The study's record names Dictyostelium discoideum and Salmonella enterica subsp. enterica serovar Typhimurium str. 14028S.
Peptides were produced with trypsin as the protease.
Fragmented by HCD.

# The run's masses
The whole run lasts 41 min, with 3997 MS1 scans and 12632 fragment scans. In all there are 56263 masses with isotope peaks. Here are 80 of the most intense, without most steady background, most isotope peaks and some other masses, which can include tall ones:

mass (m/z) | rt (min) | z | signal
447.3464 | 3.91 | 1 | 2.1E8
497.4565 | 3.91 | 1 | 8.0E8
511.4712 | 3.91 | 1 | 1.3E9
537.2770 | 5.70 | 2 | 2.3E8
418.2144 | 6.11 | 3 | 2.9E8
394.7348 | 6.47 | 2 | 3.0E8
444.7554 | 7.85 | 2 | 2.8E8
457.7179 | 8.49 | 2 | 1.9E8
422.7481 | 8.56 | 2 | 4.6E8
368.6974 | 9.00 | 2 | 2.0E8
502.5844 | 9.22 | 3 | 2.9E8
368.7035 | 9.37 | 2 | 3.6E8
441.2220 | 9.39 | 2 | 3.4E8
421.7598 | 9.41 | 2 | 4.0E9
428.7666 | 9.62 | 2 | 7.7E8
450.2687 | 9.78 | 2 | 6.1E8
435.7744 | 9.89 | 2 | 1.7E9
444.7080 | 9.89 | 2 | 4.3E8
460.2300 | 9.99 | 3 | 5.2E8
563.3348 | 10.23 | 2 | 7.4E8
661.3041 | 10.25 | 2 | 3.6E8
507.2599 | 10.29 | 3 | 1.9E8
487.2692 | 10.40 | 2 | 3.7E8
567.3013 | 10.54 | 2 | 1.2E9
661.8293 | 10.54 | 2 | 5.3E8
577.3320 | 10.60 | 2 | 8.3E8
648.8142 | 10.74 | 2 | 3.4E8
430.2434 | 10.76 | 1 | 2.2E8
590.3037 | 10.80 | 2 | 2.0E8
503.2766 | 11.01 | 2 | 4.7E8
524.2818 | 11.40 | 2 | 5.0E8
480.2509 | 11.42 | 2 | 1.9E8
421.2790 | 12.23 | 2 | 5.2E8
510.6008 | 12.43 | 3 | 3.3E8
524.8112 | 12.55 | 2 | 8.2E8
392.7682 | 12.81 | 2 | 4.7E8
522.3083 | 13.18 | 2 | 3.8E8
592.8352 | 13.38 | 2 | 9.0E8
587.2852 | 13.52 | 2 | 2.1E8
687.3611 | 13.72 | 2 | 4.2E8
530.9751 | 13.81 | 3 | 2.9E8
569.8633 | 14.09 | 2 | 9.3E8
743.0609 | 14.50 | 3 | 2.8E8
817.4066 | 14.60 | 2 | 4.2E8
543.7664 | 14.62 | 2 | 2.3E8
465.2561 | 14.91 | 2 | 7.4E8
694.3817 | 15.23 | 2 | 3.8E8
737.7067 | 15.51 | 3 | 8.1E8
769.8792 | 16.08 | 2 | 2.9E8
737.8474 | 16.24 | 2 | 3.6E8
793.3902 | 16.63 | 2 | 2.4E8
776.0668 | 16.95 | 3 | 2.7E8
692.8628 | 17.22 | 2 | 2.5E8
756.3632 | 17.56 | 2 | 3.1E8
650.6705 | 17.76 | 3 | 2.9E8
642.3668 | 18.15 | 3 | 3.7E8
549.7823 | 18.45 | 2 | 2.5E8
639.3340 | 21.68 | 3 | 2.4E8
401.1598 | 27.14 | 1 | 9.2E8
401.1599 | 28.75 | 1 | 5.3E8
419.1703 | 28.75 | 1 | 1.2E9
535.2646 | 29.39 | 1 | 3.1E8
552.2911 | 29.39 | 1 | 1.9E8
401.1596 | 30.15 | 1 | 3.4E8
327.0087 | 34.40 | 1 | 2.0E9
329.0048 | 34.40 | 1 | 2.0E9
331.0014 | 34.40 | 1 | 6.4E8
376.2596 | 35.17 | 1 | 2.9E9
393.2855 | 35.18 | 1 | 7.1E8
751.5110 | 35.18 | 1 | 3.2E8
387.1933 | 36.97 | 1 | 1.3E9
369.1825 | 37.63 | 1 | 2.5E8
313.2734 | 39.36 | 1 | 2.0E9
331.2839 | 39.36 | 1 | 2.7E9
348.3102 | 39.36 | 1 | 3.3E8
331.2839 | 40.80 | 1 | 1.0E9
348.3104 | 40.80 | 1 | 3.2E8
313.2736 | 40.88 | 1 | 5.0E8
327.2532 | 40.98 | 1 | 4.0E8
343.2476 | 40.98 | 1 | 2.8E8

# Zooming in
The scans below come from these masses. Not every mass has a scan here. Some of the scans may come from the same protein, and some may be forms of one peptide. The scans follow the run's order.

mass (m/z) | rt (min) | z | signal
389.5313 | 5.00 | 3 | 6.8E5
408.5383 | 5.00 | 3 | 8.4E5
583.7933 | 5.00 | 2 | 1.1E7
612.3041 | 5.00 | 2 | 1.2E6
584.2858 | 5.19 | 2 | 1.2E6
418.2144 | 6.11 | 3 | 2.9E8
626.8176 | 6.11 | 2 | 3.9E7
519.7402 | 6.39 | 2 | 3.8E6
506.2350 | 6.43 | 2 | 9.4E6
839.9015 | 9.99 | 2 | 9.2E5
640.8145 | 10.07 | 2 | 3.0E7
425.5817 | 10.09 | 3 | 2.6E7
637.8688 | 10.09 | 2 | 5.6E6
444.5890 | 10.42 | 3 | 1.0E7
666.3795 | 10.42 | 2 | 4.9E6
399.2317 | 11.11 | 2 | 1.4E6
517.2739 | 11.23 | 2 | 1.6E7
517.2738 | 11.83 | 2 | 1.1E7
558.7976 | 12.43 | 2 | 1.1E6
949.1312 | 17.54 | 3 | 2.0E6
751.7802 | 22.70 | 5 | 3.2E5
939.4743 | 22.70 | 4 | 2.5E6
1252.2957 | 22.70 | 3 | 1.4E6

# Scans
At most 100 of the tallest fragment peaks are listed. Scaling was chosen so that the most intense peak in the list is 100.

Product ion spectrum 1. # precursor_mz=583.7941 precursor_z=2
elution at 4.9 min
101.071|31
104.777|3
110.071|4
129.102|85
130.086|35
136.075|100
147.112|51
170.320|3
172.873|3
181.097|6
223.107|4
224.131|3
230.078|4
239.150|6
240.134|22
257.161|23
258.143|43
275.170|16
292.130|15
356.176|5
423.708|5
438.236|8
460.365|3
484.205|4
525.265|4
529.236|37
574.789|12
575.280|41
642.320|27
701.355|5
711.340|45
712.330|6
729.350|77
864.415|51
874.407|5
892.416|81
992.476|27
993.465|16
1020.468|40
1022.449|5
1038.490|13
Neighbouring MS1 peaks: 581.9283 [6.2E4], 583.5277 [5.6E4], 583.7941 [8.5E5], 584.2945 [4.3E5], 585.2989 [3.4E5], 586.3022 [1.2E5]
Possible peptides:
#1 RENELSYQK: 99%
Protein: Major vault protein alpha (mvpA, P34118)
Fragment matches: {"101.071": "Q immonium", "129.102": "y1-H2O", "130.086": "y1-NH3", "136.075": "Y immonium", "147.112": "y1", "257.161": "y2-H2O", "258.143": "y2-NH3", "275.170": "y2", "292.130": "internal YQ", "356.176": "b6-H2O++", "438.236": "y3", "525.265": "y4", "529.236": "b4", "574.789": "prec-H2O++", "575.280": "prec-NH3++", "642.320": "b5", "701.355": "a6", "711.340": "b6-H2O", "712.330": "b6-NH3", "729.350": "b6", "864.415": "y7-NH3", "874.407": "b7-H2O", "892.416": "b7", "992.476": "a8", "1020.468": "b8"}

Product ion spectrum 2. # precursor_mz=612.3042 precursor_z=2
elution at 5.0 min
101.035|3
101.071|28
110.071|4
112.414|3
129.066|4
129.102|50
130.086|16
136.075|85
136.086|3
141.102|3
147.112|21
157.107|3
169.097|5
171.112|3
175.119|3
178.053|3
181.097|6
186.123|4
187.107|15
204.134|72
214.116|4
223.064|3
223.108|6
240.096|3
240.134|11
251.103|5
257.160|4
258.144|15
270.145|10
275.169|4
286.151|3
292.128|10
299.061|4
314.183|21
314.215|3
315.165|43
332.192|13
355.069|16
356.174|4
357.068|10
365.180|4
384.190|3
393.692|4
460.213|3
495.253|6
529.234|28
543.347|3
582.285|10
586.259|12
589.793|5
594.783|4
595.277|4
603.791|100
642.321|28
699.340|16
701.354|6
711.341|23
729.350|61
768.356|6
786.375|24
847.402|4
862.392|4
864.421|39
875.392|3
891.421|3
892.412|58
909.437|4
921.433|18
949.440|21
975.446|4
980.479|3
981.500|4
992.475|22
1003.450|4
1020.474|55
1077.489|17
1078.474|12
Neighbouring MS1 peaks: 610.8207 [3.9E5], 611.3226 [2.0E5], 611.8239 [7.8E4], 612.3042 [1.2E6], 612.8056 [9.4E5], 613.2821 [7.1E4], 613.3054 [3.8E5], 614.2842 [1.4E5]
Possible peptides: unassigned

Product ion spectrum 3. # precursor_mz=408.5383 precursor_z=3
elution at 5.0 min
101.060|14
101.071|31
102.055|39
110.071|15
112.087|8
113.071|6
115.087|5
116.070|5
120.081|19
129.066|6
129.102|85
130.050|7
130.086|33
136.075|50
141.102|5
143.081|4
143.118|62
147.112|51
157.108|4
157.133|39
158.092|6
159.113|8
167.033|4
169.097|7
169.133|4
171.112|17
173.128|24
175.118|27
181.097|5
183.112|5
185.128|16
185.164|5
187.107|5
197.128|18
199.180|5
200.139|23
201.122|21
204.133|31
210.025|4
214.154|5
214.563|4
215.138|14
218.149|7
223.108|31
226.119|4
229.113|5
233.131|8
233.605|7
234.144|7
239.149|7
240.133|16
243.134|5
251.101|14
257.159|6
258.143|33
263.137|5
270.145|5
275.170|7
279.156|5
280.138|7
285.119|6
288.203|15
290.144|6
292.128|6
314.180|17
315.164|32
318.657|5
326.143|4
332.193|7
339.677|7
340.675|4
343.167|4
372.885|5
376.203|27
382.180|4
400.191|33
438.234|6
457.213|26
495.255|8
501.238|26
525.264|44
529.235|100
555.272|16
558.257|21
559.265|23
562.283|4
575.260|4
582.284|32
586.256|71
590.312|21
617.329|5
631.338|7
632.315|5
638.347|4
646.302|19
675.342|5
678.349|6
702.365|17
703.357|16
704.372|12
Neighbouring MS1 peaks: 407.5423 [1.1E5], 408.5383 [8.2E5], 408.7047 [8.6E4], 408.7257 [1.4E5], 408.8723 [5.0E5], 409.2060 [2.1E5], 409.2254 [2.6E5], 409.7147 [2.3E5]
Possible peptides:
#1 [Carbamidomethyl]-RENELSYQK: 40%
#2 RE[Carbamidomethyl]NELSYQK: 30%
Protein: Major vault protein alpha (mvpA, P34118), if the peptide is right
Fragment matches (best match): {"101.071": "Q immonium", "102.055": "E immonium", "112.087": "R-NH3 immonium", "129.102": "y1-H2O", "130.086": "y1-NH3", "136.075": "Y immonium", "147.112": "y1", "229.113": "b3++", "257.159": "y2-H2O", "258.143": "y2-NH3", "263.137": "y4++", "275.170": "y2", "285.119": "b4-NH3++", "326.143": "b2-NH3", "343.167": "b2", "438.234": "y3", "457.213": "b3", "525.264": "y4", "558.257": "a4", "586.256": "b4", "638.347": "y5"}

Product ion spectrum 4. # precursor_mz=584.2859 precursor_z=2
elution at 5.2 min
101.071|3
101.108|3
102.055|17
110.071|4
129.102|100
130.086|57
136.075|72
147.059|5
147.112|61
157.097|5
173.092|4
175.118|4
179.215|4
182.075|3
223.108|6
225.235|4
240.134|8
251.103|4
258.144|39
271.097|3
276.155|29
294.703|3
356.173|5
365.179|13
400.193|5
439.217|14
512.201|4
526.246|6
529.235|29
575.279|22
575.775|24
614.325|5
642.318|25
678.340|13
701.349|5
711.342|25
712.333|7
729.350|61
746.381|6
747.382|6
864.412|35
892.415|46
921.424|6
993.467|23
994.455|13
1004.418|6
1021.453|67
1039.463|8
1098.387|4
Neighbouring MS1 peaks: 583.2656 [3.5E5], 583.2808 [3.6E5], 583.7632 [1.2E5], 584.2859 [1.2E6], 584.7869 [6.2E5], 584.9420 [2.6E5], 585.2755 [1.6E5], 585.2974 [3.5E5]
Relative to scan 1, the neutral mass is about 0.98 Da heavier. The peaks in common include scan 1's b4, b5, b6, b7 and y1. Moved by the same mass: that scan's b8 to 1021.453, y2 to 276.155, y3 to 439.217, y4 to 526.246.
Possible peptides:
#1 RENELSYQ[Deamidated]K: 99%
Protein: Major vault protein alpha (mvpA, P34118)
Fragment matches: {"101.108": "K immonium", "102.055": "E immonium", "129.102": "y1-H2O", "130.086": "y1-NH3", "136.075": "Y immonium", "147.112": "y1", "223.108": "internal SY-CO", "251.103": "internal SY", "258.144": "y2-H2O", "276.155": "y2", "356.173": "b6-H2O++", "365.179": "b6++", "400.193": "b3", "439.217": "y3", "526.246": "y4", "529.235": "b4", "575.279": "prec-H2O++", "575.775": "prec-NH3++", "614.325": "a5", "642.318": "b5", "711.342": "b6-H2O", "729.350": "b6", "864.412": "y7-H2O", "892.415": "b7", "993.467": "a8", "1004.418": "b8-NH3", "1021.453": "b8"}

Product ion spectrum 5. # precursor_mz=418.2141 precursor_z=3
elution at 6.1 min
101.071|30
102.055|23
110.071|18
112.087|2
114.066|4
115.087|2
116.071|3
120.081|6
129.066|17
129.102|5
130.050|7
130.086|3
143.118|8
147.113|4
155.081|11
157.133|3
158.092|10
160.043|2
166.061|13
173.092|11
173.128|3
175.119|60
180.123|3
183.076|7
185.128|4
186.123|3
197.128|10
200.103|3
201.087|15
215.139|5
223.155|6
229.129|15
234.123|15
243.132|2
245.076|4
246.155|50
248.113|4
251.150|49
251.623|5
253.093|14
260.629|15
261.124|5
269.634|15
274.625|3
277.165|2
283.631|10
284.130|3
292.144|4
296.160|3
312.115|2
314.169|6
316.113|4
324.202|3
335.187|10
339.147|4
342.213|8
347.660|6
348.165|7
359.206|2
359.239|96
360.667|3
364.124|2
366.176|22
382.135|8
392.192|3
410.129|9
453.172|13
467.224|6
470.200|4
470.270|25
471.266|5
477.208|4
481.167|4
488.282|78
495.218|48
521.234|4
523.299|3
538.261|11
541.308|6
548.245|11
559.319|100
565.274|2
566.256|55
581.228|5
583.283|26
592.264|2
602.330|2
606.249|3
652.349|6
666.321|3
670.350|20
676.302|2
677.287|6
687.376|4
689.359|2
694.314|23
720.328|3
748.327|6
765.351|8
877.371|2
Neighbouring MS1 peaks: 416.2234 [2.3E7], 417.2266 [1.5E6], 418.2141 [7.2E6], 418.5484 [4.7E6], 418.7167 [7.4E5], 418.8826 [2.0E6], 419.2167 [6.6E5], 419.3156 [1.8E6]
Possible peptides:
#1 IHDEAQAELAR: 99%
Protein: Major vault protein alpha (mvpA, P34118)
Fragment matches: {"101.071": "Q immonium", "102.055": "E immonium", "110.071": "H immonium", "112.087": "R-NH3 immonium", "157.133": "internal LA-CO", "158.092": "y1-NH3", "173.092": "internal EA-CO", "175.119": "y1", "180.123": "y3++", "183.076": "internal EA-H2O", "185.128": "internal LA", "200.103": "internal AQ", "201.087": "internal EA", "215.139": "internal EL-CO", "223.155": "a2", "229.129": "y2-NH3", "243.132": "internal EL", "245.076": "internal DE", "246.155": "y2", "248.113": "b4++", "251.150": "b2", "253.093": "internal HD", "274.625": "b5-H2O++", "283.631": "b5++", "296.160": "internal AEL-H2O", "314.169": "internal AEL", "316.113": "internal DEA", "335.187": "y6-H2O++", "339.147": "b6-NH3++", "342.213": "y3-NH3", "347.660": "b6++", "348.165": "b3-H2O", "359.239": "y3", "364.124": "internal HDE-H2O", "366.176": "b3", "382.135": "internal HDE", "453.172": "internal HDEA", "467.224": "a4", "470.270": "y4-H2O", "477.208": "b4-H2O", "488.282": "y4", "495.218": "b4", "538.261": "a5", "541.308": "y5-H2O", "548.245": "b5-H2O", "559.319": "y5", "566.256": "b5", "666.321": "a6", "670.350": "y6-NH3", "676.302": "b6-H2O", "677.287": "b6-NH3", "687.376": "y6", "694.314": "b6", "748.327": "b7-NH3", "765.351": "b7", "877.371": "b8-NH3"}

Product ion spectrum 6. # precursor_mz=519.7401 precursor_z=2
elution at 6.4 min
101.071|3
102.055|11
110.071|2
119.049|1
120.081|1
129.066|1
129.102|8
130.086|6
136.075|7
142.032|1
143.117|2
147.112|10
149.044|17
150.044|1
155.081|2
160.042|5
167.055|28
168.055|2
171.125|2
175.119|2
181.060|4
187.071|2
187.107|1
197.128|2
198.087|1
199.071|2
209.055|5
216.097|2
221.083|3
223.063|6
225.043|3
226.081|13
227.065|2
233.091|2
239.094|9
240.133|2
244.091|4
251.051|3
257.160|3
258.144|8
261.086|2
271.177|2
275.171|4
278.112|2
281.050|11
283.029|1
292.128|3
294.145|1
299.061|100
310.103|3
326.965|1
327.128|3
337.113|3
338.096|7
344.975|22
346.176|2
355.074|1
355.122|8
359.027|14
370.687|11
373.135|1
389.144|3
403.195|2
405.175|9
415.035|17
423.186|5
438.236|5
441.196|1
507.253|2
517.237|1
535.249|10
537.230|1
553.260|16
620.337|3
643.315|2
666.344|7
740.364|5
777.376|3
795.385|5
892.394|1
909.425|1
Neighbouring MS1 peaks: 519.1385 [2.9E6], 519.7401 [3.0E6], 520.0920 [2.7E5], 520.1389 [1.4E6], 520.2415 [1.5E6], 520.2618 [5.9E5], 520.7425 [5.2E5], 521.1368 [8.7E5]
Against scan 1, this peptide measures about 128.11 Da lighter. Recurring here: scan 1's y1, y2 and y3.
Possible peptides:
#1 ENELS[Formyl]YQK: 90%
Protein: Major vault protein alpha (mvpA, P34118)
Fragment matches: {"101.071": "Q immonium", "102.055": "a1", "129.102": "y1-H2O", "130.086": "y1-NH3", "136.075": "Y immonium", "147.112": "y1", "216.097": "a2", "226.081": "b2-H2O", "227.065": "b2-NH3", "244.091": "b2", "257.160": "y2-H2O", "258.144": "y2-NH3", "275.171": "y2", "355.122": "b3-H2O", "373.135": "b3", "438.236": "y3", "535.249": "y4-H2O", "553.260": "y4", "666.344": "y5", "777.376": "y6-H2O", "795.385": "y6", "892.394": "y7-NH3", "909.425": "y7"}

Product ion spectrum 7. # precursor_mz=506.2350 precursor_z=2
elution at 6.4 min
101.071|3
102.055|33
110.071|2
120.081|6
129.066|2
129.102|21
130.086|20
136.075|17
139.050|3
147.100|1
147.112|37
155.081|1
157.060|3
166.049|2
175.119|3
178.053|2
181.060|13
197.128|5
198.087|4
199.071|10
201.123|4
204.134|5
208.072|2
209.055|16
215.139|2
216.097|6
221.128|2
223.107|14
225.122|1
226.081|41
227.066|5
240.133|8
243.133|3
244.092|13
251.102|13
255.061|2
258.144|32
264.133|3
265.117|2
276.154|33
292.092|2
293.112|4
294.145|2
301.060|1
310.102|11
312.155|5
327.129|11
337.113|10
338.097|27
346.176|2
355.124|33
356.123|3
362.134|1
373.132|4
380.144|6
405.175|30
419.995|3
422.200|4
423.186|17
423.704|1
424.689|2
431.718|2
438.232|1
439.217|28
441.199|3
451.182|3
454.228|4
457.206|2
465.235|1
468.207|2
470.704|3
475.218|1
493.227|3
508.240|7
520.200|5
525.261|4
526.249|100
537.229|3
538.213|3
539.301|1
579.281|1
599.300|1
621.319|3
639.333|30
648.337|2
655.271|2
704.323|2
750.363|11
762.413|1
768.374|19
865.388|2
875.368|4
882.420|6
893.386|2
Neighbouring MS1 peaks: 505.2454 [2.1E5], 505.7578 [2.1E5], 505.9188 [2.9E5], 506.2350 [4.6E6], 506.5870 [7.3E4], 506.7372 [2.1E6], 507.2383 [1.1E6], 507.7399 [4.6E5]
Compared with scan 4, this peptide measures about 156.10 Da lighter. Recurring here: scan 4's y1, y2, y3 and y4. Moved by the same mass: that scan's b3 to 244.092 (b2 here), b4 to 373.132 (b3 here).
Possible peptides:
#1 ENELSYQ[Deamidated]K: 99%
Protein: Major vault protein alpha (mvpA, P34118)
Fragment matches: {"102.055": "a1", "129.102": "y1-H2O", "130.086": "y1-NH3", "136.075": "Y immonium", "147.112": "y1", "201.123": "internal LS", "215.139": "internal EL-CO", "216.097": "a2", "223.107": "internal SY-CO", "225.122": "internal EL-H2O", "226.081": "b2-H2O", "227.066": "b2-NH3", "243.133": "internal EL", "244.092": "b2", "251.102": "internal SY", "258.144": "y2-H2O", "265.117": "internal YQ[Deamidated]-CO", "276.154": "y2", "293.112": "internal YQ[Deamidated]", "355.124": "b3-H2O", "362.134": "internal SYQ[Deamidated]-H2O", "373.132": "b3", "380.144": "internal SYQ[Deamidated]", "439.217": "y3", "468.207": "b4-H2O", "493.227": "internal ELSY", "508.240": "y4-H2O", "526.249": "y4", "621.319": "y5-H2O", "639.333": "y5", "750.363": "y6-H2O", "768.374": "y6", "865.388": "y7-NH3", "882.420": "y7"}

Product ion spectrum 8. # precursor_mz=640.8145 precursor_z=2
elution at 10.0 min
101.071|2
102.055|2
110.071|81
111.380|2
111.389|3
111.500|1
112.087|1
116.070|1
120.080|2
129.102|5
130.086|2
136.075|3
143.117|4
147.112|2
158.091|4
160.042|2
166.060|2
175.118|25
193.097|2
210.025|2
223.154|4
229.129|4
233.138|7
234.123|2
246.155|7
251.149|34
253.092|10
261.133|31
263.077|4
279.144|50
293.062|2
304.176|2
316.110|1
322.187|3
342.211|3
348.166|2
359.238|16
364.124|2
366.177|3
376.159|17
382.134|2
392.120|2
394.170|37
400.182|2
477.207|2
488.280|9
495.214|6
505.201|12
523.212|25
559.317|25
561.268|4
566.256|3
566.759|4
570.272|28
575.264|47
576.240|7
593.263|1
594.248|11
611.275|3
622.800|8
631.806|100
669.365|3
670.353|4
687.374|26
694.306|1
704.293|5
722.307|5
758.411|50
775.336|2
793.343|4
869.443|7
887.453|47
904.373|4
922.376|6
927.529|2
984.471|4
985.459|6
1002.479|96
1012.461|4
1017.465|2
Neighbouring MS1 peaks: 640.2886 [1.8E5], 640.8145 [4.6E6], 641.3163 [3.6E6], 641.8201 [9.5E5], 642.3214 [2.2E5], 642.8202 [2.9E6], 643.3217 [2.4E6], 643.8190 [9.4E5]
Compared with scan 5, the neutral mass is about 27.99 Da heavier. The peaks in common include that scan's y1, y2, y3, y4, y5 and y6. Shifted by that mass: scan 5's b2 to 279.144, b3 to 394.170, b4 to 523.212, b5 to 594.248, b6 to 722.307.
Possible peptides:
#1 [Formyl]-IHDEAQAELAR: 90%
Protein: Major vault protein alpha (mvpA, P34118)
Fragment matches: {"101.071": "Q immonium", "102.055": "E immonium", "110.071": "H immonium", "112.087": "R-NH3 immonium", "158.091": "y1-NH3", "175.118": "y1", "229.129": "y2-NH3", "246.155": "y2", "251.149": "a2", "253.092": "internal HD", "261.133": "b2-H2O", "279.144": "b2", "316.110": "internal DEA", "342.211": "y3-NH3", "359.238": "y3", "364.124": "internal HDE-H2O", "366.177": "a3", "376.159": "b3-H2O", "382.134": "internal HDE", "394.170": "b3", "400.182": "internal EAQA", "488.280": "y4", "495.214": "a4", "505.201": "b4-H2O", "523.212": "b4", "559.317": "y5", "561.268": "y10-H2O++", "566.256": "a5", "570.272": "y10++", "576.240": "b5-H2O", "594.248": "b5", "631.806": "prec-H2O++", "669.365": "y6-H2O", "670.353": "y6-NH3", "687.374": "y6", "704.293": "b6-H2O", "722.307": "b6", "758.411": "y7", "775.336": "b7-H2O", "793.343": "b7", "869.443": "y8-H2O", "887.453": "y8", "904.373": "b8-H2O", "922.376": "b8", "984.471": "y9-H2O", "985.459": "y9-NH3", "1002.479": "y9", "1017.465": "b9-H2O"}

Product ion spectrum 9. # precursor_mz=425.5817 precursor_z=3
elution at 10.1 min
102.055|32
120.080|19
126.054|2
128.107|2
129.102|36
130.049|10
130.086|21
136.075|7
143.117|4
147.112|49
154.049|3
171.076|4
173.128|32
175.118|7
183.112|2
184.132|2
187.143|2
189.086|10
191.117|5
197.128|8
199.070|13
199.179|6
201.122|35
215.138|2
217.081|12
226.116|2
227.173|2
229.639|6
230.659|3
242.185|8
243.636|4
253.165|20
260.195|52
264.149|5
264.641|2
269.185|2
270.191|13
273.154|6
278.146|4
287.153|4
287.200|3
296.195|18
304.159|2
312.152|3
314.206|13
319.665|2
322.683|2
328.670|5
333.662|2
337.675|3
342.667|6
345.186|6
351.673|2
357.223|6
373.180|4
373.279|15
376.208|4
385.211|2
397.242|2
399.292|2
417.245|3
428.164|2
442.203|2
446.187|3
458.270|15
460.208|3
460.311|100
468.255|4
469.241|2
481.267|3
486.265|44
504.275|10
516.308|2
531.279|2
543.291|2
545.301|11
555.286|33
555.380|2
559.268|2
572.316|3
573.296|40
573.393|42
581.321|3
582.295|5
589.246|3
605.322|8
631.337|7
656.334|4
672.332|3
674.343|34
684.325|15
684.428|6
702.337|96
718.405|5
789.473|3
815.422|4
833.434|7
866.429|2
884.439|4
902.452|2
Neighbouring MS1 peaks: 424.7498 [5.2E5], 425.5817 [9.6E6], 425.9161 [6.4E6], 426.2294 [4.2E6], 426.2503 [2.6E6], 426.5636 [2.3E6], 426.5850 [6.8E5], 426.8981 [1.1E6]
Possible peptides:
#1 IRSESEISLLK: 99%
Protein: Major vault protein alpha (mvpA, P34118)
Fragment matches: {"102.055": "E immonium", "129.102": "y1-H2O", "130.086": "y1-NH3", "147.112": "y1", "173.128": "internal IS-CO", "183.112": "internal IS-H2O", "187.143": "y3++", "189.086": "internal SE-CO", "199.070": "internal SE-H2O", "199.179": "internal LL-CO", "201.122": "internal IS", "217.081": "internal SE", "227.173": "internal LL", "230.659": "y4++", "242.185": "y2-H2O", "243.636": "b4++", "253.165": "b2-NH3", "260.195": "y2", "270.191": "b2", "278.146": "b5-H2O++", "287.153": "b5++", "287.200": "y5++", "296.195": "internal ISL-H2O", "314.206": "internal ISL", "342.667": "b6-H2O++", "351.673": "b6++", "357.223": "b3", "373.180": "internal RSE", "373.279": "y3", "458.270": "a4", "460.311": "y4", "468.255": "b4-H2O", "469.241": "b4-NH3", "486.265": "b4", "545.301": "a5", "555.286": "b5-H2O", "555.380": "y5-H2O", "572.316": "y10-H2O++", "573.296": "b5", "573.393": "y5", "581.321": "y10++", "674.343": "a6", "684.325": "b6-H2O", "684.428": "y6-H2O", "702.337": "b6", "789.473": "y7", "815.422": "b7", "884.439": "b8-H2O", "902.452": "b8"}

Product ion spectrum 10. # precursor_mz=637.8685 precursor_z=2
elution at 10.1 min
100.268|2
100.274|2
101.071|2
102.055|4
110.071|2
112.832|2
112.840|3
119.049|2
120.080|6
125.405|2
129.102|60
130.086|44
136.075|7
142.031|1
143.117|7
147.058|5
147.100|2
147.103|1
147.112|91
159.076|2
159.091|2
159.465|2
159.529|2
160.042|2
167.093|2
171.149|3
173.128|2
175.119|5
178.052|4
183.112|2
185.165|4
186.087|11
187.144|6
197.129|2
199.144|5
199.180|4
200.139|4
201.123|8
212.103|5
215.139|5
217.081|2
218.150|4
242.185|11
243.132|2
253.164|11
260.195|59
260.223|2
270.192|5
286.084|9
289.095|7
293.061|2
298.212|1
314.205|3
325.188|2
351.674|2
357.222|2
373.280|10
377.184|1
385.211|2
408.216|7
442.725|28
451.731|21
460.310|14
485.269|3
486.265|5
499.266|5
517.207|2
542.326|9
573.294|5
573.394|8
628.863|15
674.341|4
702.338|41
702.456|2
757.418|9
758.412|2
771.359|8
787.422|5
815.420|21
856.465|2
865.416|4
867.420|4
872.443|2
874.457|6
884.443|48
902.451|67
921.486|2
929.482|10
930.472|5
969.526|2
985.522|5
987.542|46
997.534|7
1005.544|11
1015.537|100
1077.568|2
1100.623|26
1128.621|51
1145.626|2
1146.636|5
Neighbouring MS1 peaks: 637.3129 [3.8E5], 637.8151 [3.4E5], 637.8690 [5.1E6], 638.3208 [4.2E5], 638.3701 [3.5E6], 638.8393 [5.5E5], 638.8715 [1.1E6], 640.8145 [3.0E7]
Same neutral mass as scan 9, in a different charge state and at about the same time. Recurring here: that scan's b6++, b7, b8, y1, y2, y3, y4 and y5.
Possible peptides:
#1 IRSESEISLLK: 99%
Protein: Major vault protein alpha (mvpA, P34118)
Fragment matches: {"102.055": "E immonium", "129.102": "y1-H2O", "130.086": "y1-NH3", "147.112": "y1", "173.128": "internal IS-CO", "183.112": "internal IS-H2O", "201.123": "internal IS", "215.139": "internal EI-CO", "217.081": "internal SE", "242.185": "y2-H2O", "243.132": "internal EI", "253.164": "b2-NH3", "260.195": "y2", "270.192": "b2", "314.205": "internal ISL", "351.674": "b6++", "357.222": "b3", "373.280": "y3", "408.216": "b7++", "442.725": "b8-H2O++", "451.731": "b8++", "460.310": "y4", "486.265": "b4", "499.266": "b9-H2O++", "573.294": "b5", "573.394": "y5", "628.863": "prec-H2O++", "674.341": "a6", "702.338": "b6", "787.422": "a7", "815.420": "b7", "874.457": "a8", "884.443": "b8-H2O", "902.451": "b8", "987.542": "a9", "997.534": "b9-H2O", "1005.544": "y9", "1015.537": "b9", "1100.623": "a10", "1128.621": "b10"}

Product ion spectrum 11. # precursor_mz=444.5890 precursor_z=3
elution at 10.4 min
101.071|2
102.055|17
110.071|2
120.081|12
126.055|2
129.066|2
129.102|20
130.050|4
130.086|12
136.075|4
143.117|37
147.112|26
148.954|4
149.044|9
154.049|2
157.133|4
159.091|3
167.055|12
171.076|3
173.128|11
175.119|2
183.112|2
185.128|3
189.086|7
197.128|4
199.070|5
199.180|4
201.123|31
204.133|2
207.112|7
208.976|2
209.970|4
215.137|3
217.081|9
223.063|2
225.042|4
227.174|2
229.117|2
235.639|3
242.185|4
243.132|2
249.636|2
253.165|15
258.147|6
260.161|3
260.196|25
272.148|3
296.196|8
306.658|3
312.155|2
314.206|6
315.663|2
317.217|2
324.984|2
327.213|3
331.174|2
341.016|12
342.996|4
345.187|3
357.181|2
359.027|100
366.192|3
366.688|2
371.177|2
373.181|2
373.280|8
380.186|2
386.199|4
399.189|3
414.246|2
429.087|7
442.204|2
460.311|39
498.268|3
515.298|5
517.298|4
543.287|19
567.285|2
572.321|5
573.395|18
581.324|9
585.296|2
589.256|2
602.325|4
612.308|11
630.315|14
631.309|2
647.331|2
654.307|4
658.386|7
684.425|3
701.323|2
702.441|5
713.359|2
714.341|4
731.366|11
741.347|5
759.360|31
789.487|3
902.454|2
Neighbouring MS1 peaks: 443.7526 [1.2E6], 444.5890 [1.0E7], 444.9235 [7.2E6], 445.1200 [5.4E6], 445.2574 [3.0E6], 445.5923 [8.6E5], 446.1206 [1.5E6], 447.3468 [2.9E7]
Relative to scan 9, the neutral mass is about 57.02 Da heavier. Recurring here: scan 9's y1, y2, y3, y4, y5 and y10++. Shifted by that mass, divided by the ion's charge: scan 9's b2 to 327.213, b3 to 414.246, b4 to 543.287, b4++ to 272.148, b5 to 630.315.
Possible peptides:
#1 [Carbamidomethyl]-IRSESEISLLK: 90%
Protein: Major vault protein alpha (mvpA, P34118)
Fragment matches: {"102.055": "E immonium", "129.102": "y1-H2O", "130.086": "y1-NH3", "143.117": "a1", "147.112": "y1", "242.185": "y2-H2O", "260.196": "y2", "272.148": "b4++", "296.196": "internal ISL-H2O", "306.658": "b5-H2O++", "314.206": "internal ISL", "315.663": "b5++", "327.213": "b2", "371.177": "b6-H2O++", "373.181": "internal RSE", "373.280": "y3", "380.186": "b6++", "414.246": "b3", "460.311": "y4", "543.287": "b4", "572.321": "y10-H2O++", "573.395": "y5", "581.324": "y10++", "602.325": "a5", "612.308": "b5-H2O", "630.315": "b5", "684.425": "y6-H2O", "702.441": "y6", "731.366": "a6", "741.347": "b6-H2O", "759.360": "b6"}

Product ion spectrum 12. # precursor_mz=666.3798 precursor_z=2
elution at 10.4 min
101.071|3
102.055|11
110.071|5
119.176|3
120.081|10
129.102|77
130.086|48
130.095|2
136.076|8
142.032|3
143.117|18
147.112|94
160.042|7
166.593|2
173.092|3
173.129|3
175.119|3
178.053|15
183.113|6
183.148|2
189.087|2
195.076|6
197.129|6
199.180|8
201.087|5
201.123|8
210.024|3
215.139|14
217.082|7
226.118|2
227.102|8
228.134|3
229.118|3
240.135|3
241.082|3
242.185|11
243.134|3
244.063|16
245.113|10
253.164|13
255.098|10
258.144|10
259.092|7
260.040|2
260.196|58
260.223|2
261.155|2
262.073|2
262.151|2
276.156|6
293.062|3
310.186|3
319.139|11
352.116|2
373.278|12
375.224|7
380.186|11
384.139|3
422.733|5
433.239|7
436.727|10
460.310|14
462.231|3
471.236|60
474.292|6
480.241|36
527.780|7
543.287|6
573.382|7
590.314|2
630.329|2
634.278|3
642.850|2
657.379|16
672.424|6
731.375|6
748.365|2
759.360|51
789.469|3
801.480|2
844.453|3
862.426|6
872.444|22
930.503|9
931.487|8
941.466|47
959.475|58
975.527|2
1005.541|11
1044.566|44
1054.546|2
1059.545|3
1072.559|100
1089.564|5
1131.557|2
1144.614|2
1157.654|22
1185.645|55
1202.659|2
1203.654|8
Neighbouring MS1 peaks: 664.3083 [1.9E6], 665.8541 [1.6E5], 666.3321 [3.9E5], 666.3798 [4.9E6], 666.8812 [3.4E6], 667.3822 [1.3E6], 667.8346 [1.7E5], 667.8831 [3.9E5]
Possible peptides:
#1 [Carbamidomethyl]-IRSESEISLLK: 50%
#2 IRSE[Carbamidomethyl]SEISLLK: 15%
Protein: Major vault protein alpha (mvpA, P34118), if the peptide is right
Fragment matches (best match): {"102.055": "E immonium", "129.102": "y1-H2O", "130.086": "y1-NH3", "143.117": "a1", "147.112": "y1", "173.129": "internal IS-CO", "183.113": "internal IS-H2O", "189.087": "internal SE-CO", "201.123": "internal IS", "215.139": "internal EI-CO", "217.082": "internal SE", "242.185": "y2-H2O", "243.134": "internal EI", "260.196": "y2", "310.186": "b2-NH3", "373.278": "y3", "380.186": "b6++", "436.727": "b7++", "460.310": "y4", "471.236": "b8-H2O++", "480.241": "b8++", "527.780": "b9-H2O++", "543.287": "b4", "759.360": "b6", "789.469": "y7", "844.453": "a7", "872.444": "b7", "931.487": "a8", "941.466": "b8-H2O", "959.475": "b8", "1005.541": "y9", "1044.566": "a9", "1054.546": "b9-H2O", "1072.559": "b9", "1144.614": "y10-NH3", "1157.654": "a10", "1185.645": "b10"}

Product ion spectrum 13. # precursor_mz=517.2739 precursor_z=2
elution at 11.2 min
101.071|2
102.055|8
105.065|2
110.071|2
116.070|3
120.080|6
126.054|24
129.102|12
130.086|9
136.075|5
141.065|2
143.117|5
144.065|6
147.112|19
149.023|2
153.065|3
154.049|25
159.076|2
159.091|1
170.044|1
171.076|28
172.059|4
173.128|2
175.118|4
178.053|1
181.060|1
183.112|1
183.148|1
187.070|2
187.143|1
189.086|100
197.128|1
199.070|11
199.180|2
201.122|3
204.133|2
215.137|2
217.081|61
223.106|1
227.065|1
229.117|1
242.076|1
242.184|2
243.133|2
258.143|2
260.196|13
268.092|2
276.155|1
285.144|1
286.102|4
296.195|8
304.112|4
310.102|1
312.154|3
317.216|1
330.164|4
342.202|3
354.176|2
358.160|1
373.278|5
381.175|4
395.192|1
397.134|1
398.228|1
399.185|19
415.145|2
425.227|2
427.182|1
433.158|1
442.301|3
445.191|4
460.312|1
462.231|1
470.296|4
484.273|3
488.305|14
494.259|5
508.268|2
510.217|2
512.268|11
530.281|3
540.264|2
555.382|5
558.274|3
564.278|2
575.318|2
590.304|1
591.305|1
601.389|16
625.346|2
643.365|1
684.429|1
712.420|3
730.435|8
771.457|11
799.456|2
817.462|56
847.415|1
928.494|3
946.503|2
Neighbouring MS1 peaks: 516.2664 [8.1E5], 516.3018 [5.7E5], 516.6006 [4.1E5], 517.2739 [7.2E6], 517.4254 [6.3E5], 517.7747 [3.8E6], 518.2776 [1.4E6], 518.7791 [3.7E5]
Compared with scan 10, this peptide measures about 241.19 Da lighter. Recurring here: scan 10's y1, y2 and y3.
Possible peptides:
#1 SESEIS[Formyl]LLK: 90%
Protein: Major vault protein alpha (mvpA, P34118)
Fragment matches: {"102.055": "E immonium", "129.102": "y1-H2O", "130.086": "y1-NH3", "147.112": "y1", "189.086": "a2", "199.070": "b2-H2O", "201.122": "internal IS[Formyl]-CO", "215.137": "internal EI-CO", "217.081": "b2", "229.117": "internal IS[Formyl]", "242.184": "y2-H2O", "243.133": "internal EI", "260.196": "y2", "286.102": "b3-H2O", "304.112": "b3", "312.154": "internal SEI-H2O", "330.164": "internal SEI", "342.202": "internal IS[Formyl]L", "358.160": "internal EIS[Formyl]", "373.278": "y3", "415.145": "b4-H2O", "433.158": "b4", "445.191": "internal SEIS[Formyl]", "470.296": "y4-H2O", "488.305": "y4", "508.268": "prec-H2O++", "601.389": "y5", "712.420": "y6-H2O", "730.435": "y6", "799.456": "y7-H2O", "817.462": "y7", "928.494": "y8-H2O", "946.503": "y8"}

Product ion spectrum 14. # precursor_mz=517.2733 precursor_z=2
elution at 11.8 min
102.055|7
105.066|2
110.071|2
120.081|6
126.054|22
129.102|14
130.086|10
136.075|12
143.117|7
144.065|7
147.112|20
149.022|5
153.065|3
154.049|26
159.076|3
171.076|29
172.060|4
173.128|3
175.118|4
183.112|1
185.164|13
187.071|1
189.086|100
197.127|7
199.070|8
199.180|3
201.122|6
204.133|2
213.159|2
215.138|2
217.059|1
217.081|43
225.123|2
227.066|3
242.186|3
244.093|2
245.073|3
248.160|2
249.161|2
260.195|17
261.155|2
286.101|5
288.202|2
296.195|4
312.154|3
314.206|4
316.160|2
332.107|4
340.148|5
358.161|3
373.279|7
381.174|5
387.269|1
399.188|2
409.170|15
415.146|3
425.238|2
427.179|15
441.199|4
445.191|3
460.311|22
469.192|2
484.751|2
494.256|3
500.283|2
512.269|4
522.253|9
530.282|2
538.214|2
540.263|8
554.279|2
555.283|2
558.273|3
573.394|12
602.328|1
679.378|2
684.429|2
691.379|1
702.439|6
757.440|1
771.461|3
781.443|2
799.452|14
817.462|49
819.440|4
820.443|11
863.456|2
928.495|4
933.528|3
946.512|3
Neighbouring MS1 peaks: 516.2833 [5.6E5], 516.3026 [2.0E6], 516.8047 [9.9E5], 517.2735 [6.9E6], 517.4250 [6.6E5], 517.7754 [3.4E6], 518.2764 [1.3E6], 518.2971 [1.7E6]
Same precursor as scan 13. A modification may sit on another residue here, which would move the fragments between the two sites. The peaks in common include scan 13's b2, y1, y2, y3, y7 and y8.
Possible peptides:
#1 SES[Formyl]EISLLK: 90%
Protein: Major vault protein alpha (mvpA, P34118)
Fragment matches: {"102.055": "E immonium", "129.102": "y1-H2O", "130.086": "y1-NH3", "147.112": "y1", "173.128": "internal IS-CO", "183.112": "internal IS-H2O", "189.086": "a2", "199.070": "b2-H2O", "201.122": "internal IS", "217.081": "b2", "227.066": "internal ES[Formyl]-H2O", "242.186": "y2-H2O", "245.073": "internal ES[Formyl]", "260.195": "y2", "296.195": "internal ISL-H2O", "314.206": "internal ISL", "332.107": "b3", "340.148": "internal S[Formyl]EI-H2O", "358.161": "internal S[Formyl]EI", "373.279": "y3", "445.191": "internal S[Formyl]EIS", "460.311": "y4", "573.394": "y5", "684.429": "y6-H2O", "702.439": "y6", "799.452": "y7-H2O", "817.462": "y7", "928.495": "y8-H2O", "946.512": "y8"}

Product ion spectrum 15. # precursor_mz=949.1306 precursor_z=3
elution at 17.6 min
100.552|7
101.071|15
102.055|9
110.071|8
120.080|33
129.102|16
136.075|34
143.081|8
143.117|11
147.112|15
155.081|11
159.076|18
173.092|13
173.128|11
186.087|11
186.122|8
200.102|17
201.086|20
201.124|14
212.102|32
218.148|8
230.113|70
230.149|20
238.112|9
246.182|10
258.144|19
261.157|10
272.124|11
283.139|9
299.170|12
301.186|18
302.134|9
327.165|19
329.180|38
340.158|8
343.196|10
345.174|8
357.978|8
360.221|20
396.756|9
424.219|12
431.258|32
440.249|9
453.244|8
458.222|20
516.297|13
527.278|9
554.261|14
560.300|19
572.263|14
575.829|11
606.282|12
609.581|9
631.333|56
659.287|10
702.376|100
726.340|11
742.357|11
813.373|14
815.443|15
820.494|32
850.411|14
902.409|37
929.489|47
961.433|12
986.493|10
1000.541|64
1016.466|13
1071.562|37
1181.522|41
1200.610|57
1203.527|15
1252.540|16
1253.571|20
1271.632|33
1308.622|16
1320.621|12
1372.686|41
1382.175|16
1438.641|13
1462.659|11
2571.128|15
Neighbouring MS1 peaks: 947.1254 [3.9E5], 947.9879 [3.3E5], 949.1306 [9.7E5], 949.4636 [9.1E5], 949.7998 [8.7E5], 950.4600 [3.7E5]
Possible peptides:
#1 SAAVESTGQATAEAQATAEAANIAAEANVK: 99%
Protein: Major vault protein alpha (mvpA, P34118)
Fragment matches: {"101.071": "Q immonium", "102.055": "E immonium", "129.102": "y1-H2O", "143.081": "internal AA", "147.112": "y1", "155.081": "internal AT-H2O", "159.076": "b2", "173.092": "internal AT", "186.087": "internal GQ", "200.102": "internal QA", "201.086": "internal AE", "212.102": "b3-H2O", "230.113": "b3", "246.182": "y2", "272.124": "internal AEA", "299.170": "internal ANI", "301.186": "a4", "302.134": "internal TAE", "329.180": "b4", "343.196": "y3-NH3", "360.221": "y3", "431.258": "y4", "458.222": "b5", "527.278": "y11-H2O++", "560.300": "y5", "631.333": "y6", "702.376": "y7", "813.373": "b9-H2O", "815.443": "y8", "902.409": "b10", "929.489": "y9", "1000.541": "y10", "1071.562": "y11", "1200.610": "y12", "1203.527": "b13", "1271.632": "y13", "1308.622": "y27++", "1372.686": "y14"}

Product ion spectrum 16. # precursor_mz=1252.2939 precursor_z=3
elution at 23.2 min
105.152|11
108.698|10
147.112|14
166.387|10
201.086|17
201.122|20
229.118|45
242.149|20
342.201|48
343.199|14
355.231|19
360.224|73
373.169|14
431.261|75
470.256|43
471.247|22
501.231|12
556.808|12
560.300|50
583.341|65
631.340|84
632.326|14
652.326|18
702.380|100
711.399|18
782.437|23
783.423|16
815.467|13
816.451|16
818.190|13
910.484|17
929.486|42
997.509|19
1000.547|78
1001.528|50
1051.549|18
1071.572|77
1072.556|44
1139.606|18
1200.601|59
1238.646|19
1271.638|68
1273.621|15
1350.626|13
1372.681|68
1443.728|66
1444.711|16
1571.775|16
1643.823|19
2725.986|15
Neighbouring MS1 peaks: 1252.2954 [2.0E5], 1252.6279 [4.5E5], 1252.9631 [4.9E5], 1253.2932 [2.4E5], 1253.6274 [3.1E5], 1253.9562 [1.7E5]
Relative to scan 15, the neutral mass is about 909.49 Da heavier. Recurring here: scan 15's y6, y7, y9, y10, y11, y12, y13 and y14. Shifted by that mass: that scan's b3 to 1139.606 (b11 here), b4 to 1238.646 (b12 here).
Possible peptides:
#1 DLLQLQAQSAAVESTGQATAEAQATAEAANIAAEANVK: 99%
Protein: Major vault protein alpha (mvpA, P34118)
Fragment matches: {"147.112": "y1", "201.086": "internal AE", "201.122": "a2", "229.118": "b2", "242.149": "internal LQ", "342.201": "b3", "343.199": "y3-NH3", "355.231": "internal LLQ", "360.224": "y3", "373.169": "internal ATAE", "431.261": "y4", "470.256": "b4", "560.300": "y5", "583.341": "b5", "631.340": "y6", "702.380": "y7", "711.399": "b6", "782.437": "b7", "815.467": "y8", "910.484": "b8", "929.486": "y9", "997.509": "b9", "1000.547": "y10", "1051.549": "b10-NH3", "1071.572": "y11", "1139.606": "b11", "1200.601": "y12", "1238.646": "b12", "1271.638": "y13", "1372.681": "y14", "1443.728": "y15", "1571.775": "y16"}

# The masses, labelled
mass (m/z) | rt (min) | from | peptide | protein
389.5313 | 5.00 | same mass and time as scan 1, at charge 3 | RENELSYQK | mvpA
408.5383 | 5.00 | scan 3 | [Carbamidomethyl]-RENELSYQK (only a guess) | mvpA, if the peptide is right
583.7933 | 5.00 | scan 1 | RENELSYQK | mvpA
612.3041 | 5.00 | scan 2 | not assigned | -
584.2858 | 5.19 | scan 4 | RENELSYQ[Deamidated]K | mvpA
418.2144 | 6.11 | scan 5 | IHDEAQAELAR | mvpA
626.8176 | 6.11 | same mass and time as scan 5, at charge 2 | IHDEAQAELAR | mvpA
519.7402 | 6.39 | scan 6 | ENELS[Formyl]YQK | mvpA
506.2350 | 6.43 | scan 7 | ENELSYQ[Deamidated]K | mvpA
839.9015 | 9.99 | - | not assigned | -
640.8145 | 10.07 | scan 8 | [Formyl]-IHDEAQAELAR | mvpA
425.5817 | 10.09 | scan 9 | IRSESEISLLK | mvpA
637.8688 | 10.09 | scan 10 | IRSESEISLLK | mvpA
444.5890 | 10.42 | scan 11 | [Carbamidomethyl]-IRSESEISLLK | mvpA
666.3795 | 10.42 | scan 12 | [Carbamidomethyl]-IRSESEISLLK (only a guess) | mvpA, if the peptide is right
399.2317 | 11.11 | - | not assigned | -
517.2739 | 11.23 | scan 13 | SESEIS[Formyl]LLK | mvpA
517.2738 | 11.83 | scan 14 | SES[Formyl]EISLLK | mvpA
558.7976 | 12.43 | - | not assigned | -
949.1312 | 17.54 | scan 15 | SAAVESTGQATAEAQATAEAANIAAEANVK | mvpA
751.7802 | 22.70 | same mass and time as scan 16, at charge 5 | DLLQLQAQSAAVESTGQATAEAQATAEAANIAAEANVK | mvpA
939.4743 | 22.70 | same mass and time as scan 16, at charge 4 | DLLQLQAQSAAVESTGQATAEAQATAEAANIAAEANVK | mvpA
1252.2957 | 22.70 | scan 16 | DLLQLQAQSAAVESTGQATAEAQATAEAANIAAEANVK | mvpA

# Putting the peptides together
- Scans 1, 4, 5, 6, 7, 8, 9, 10, 11, 13, 14, 15 and 16: 7 peptides of Major vault protein alpha (mvpA, P34118). These scans cover residues 667-677, 679-716, 727-737 and 740-748 of its 843 residues. Scans 3 and 12 may belong here too.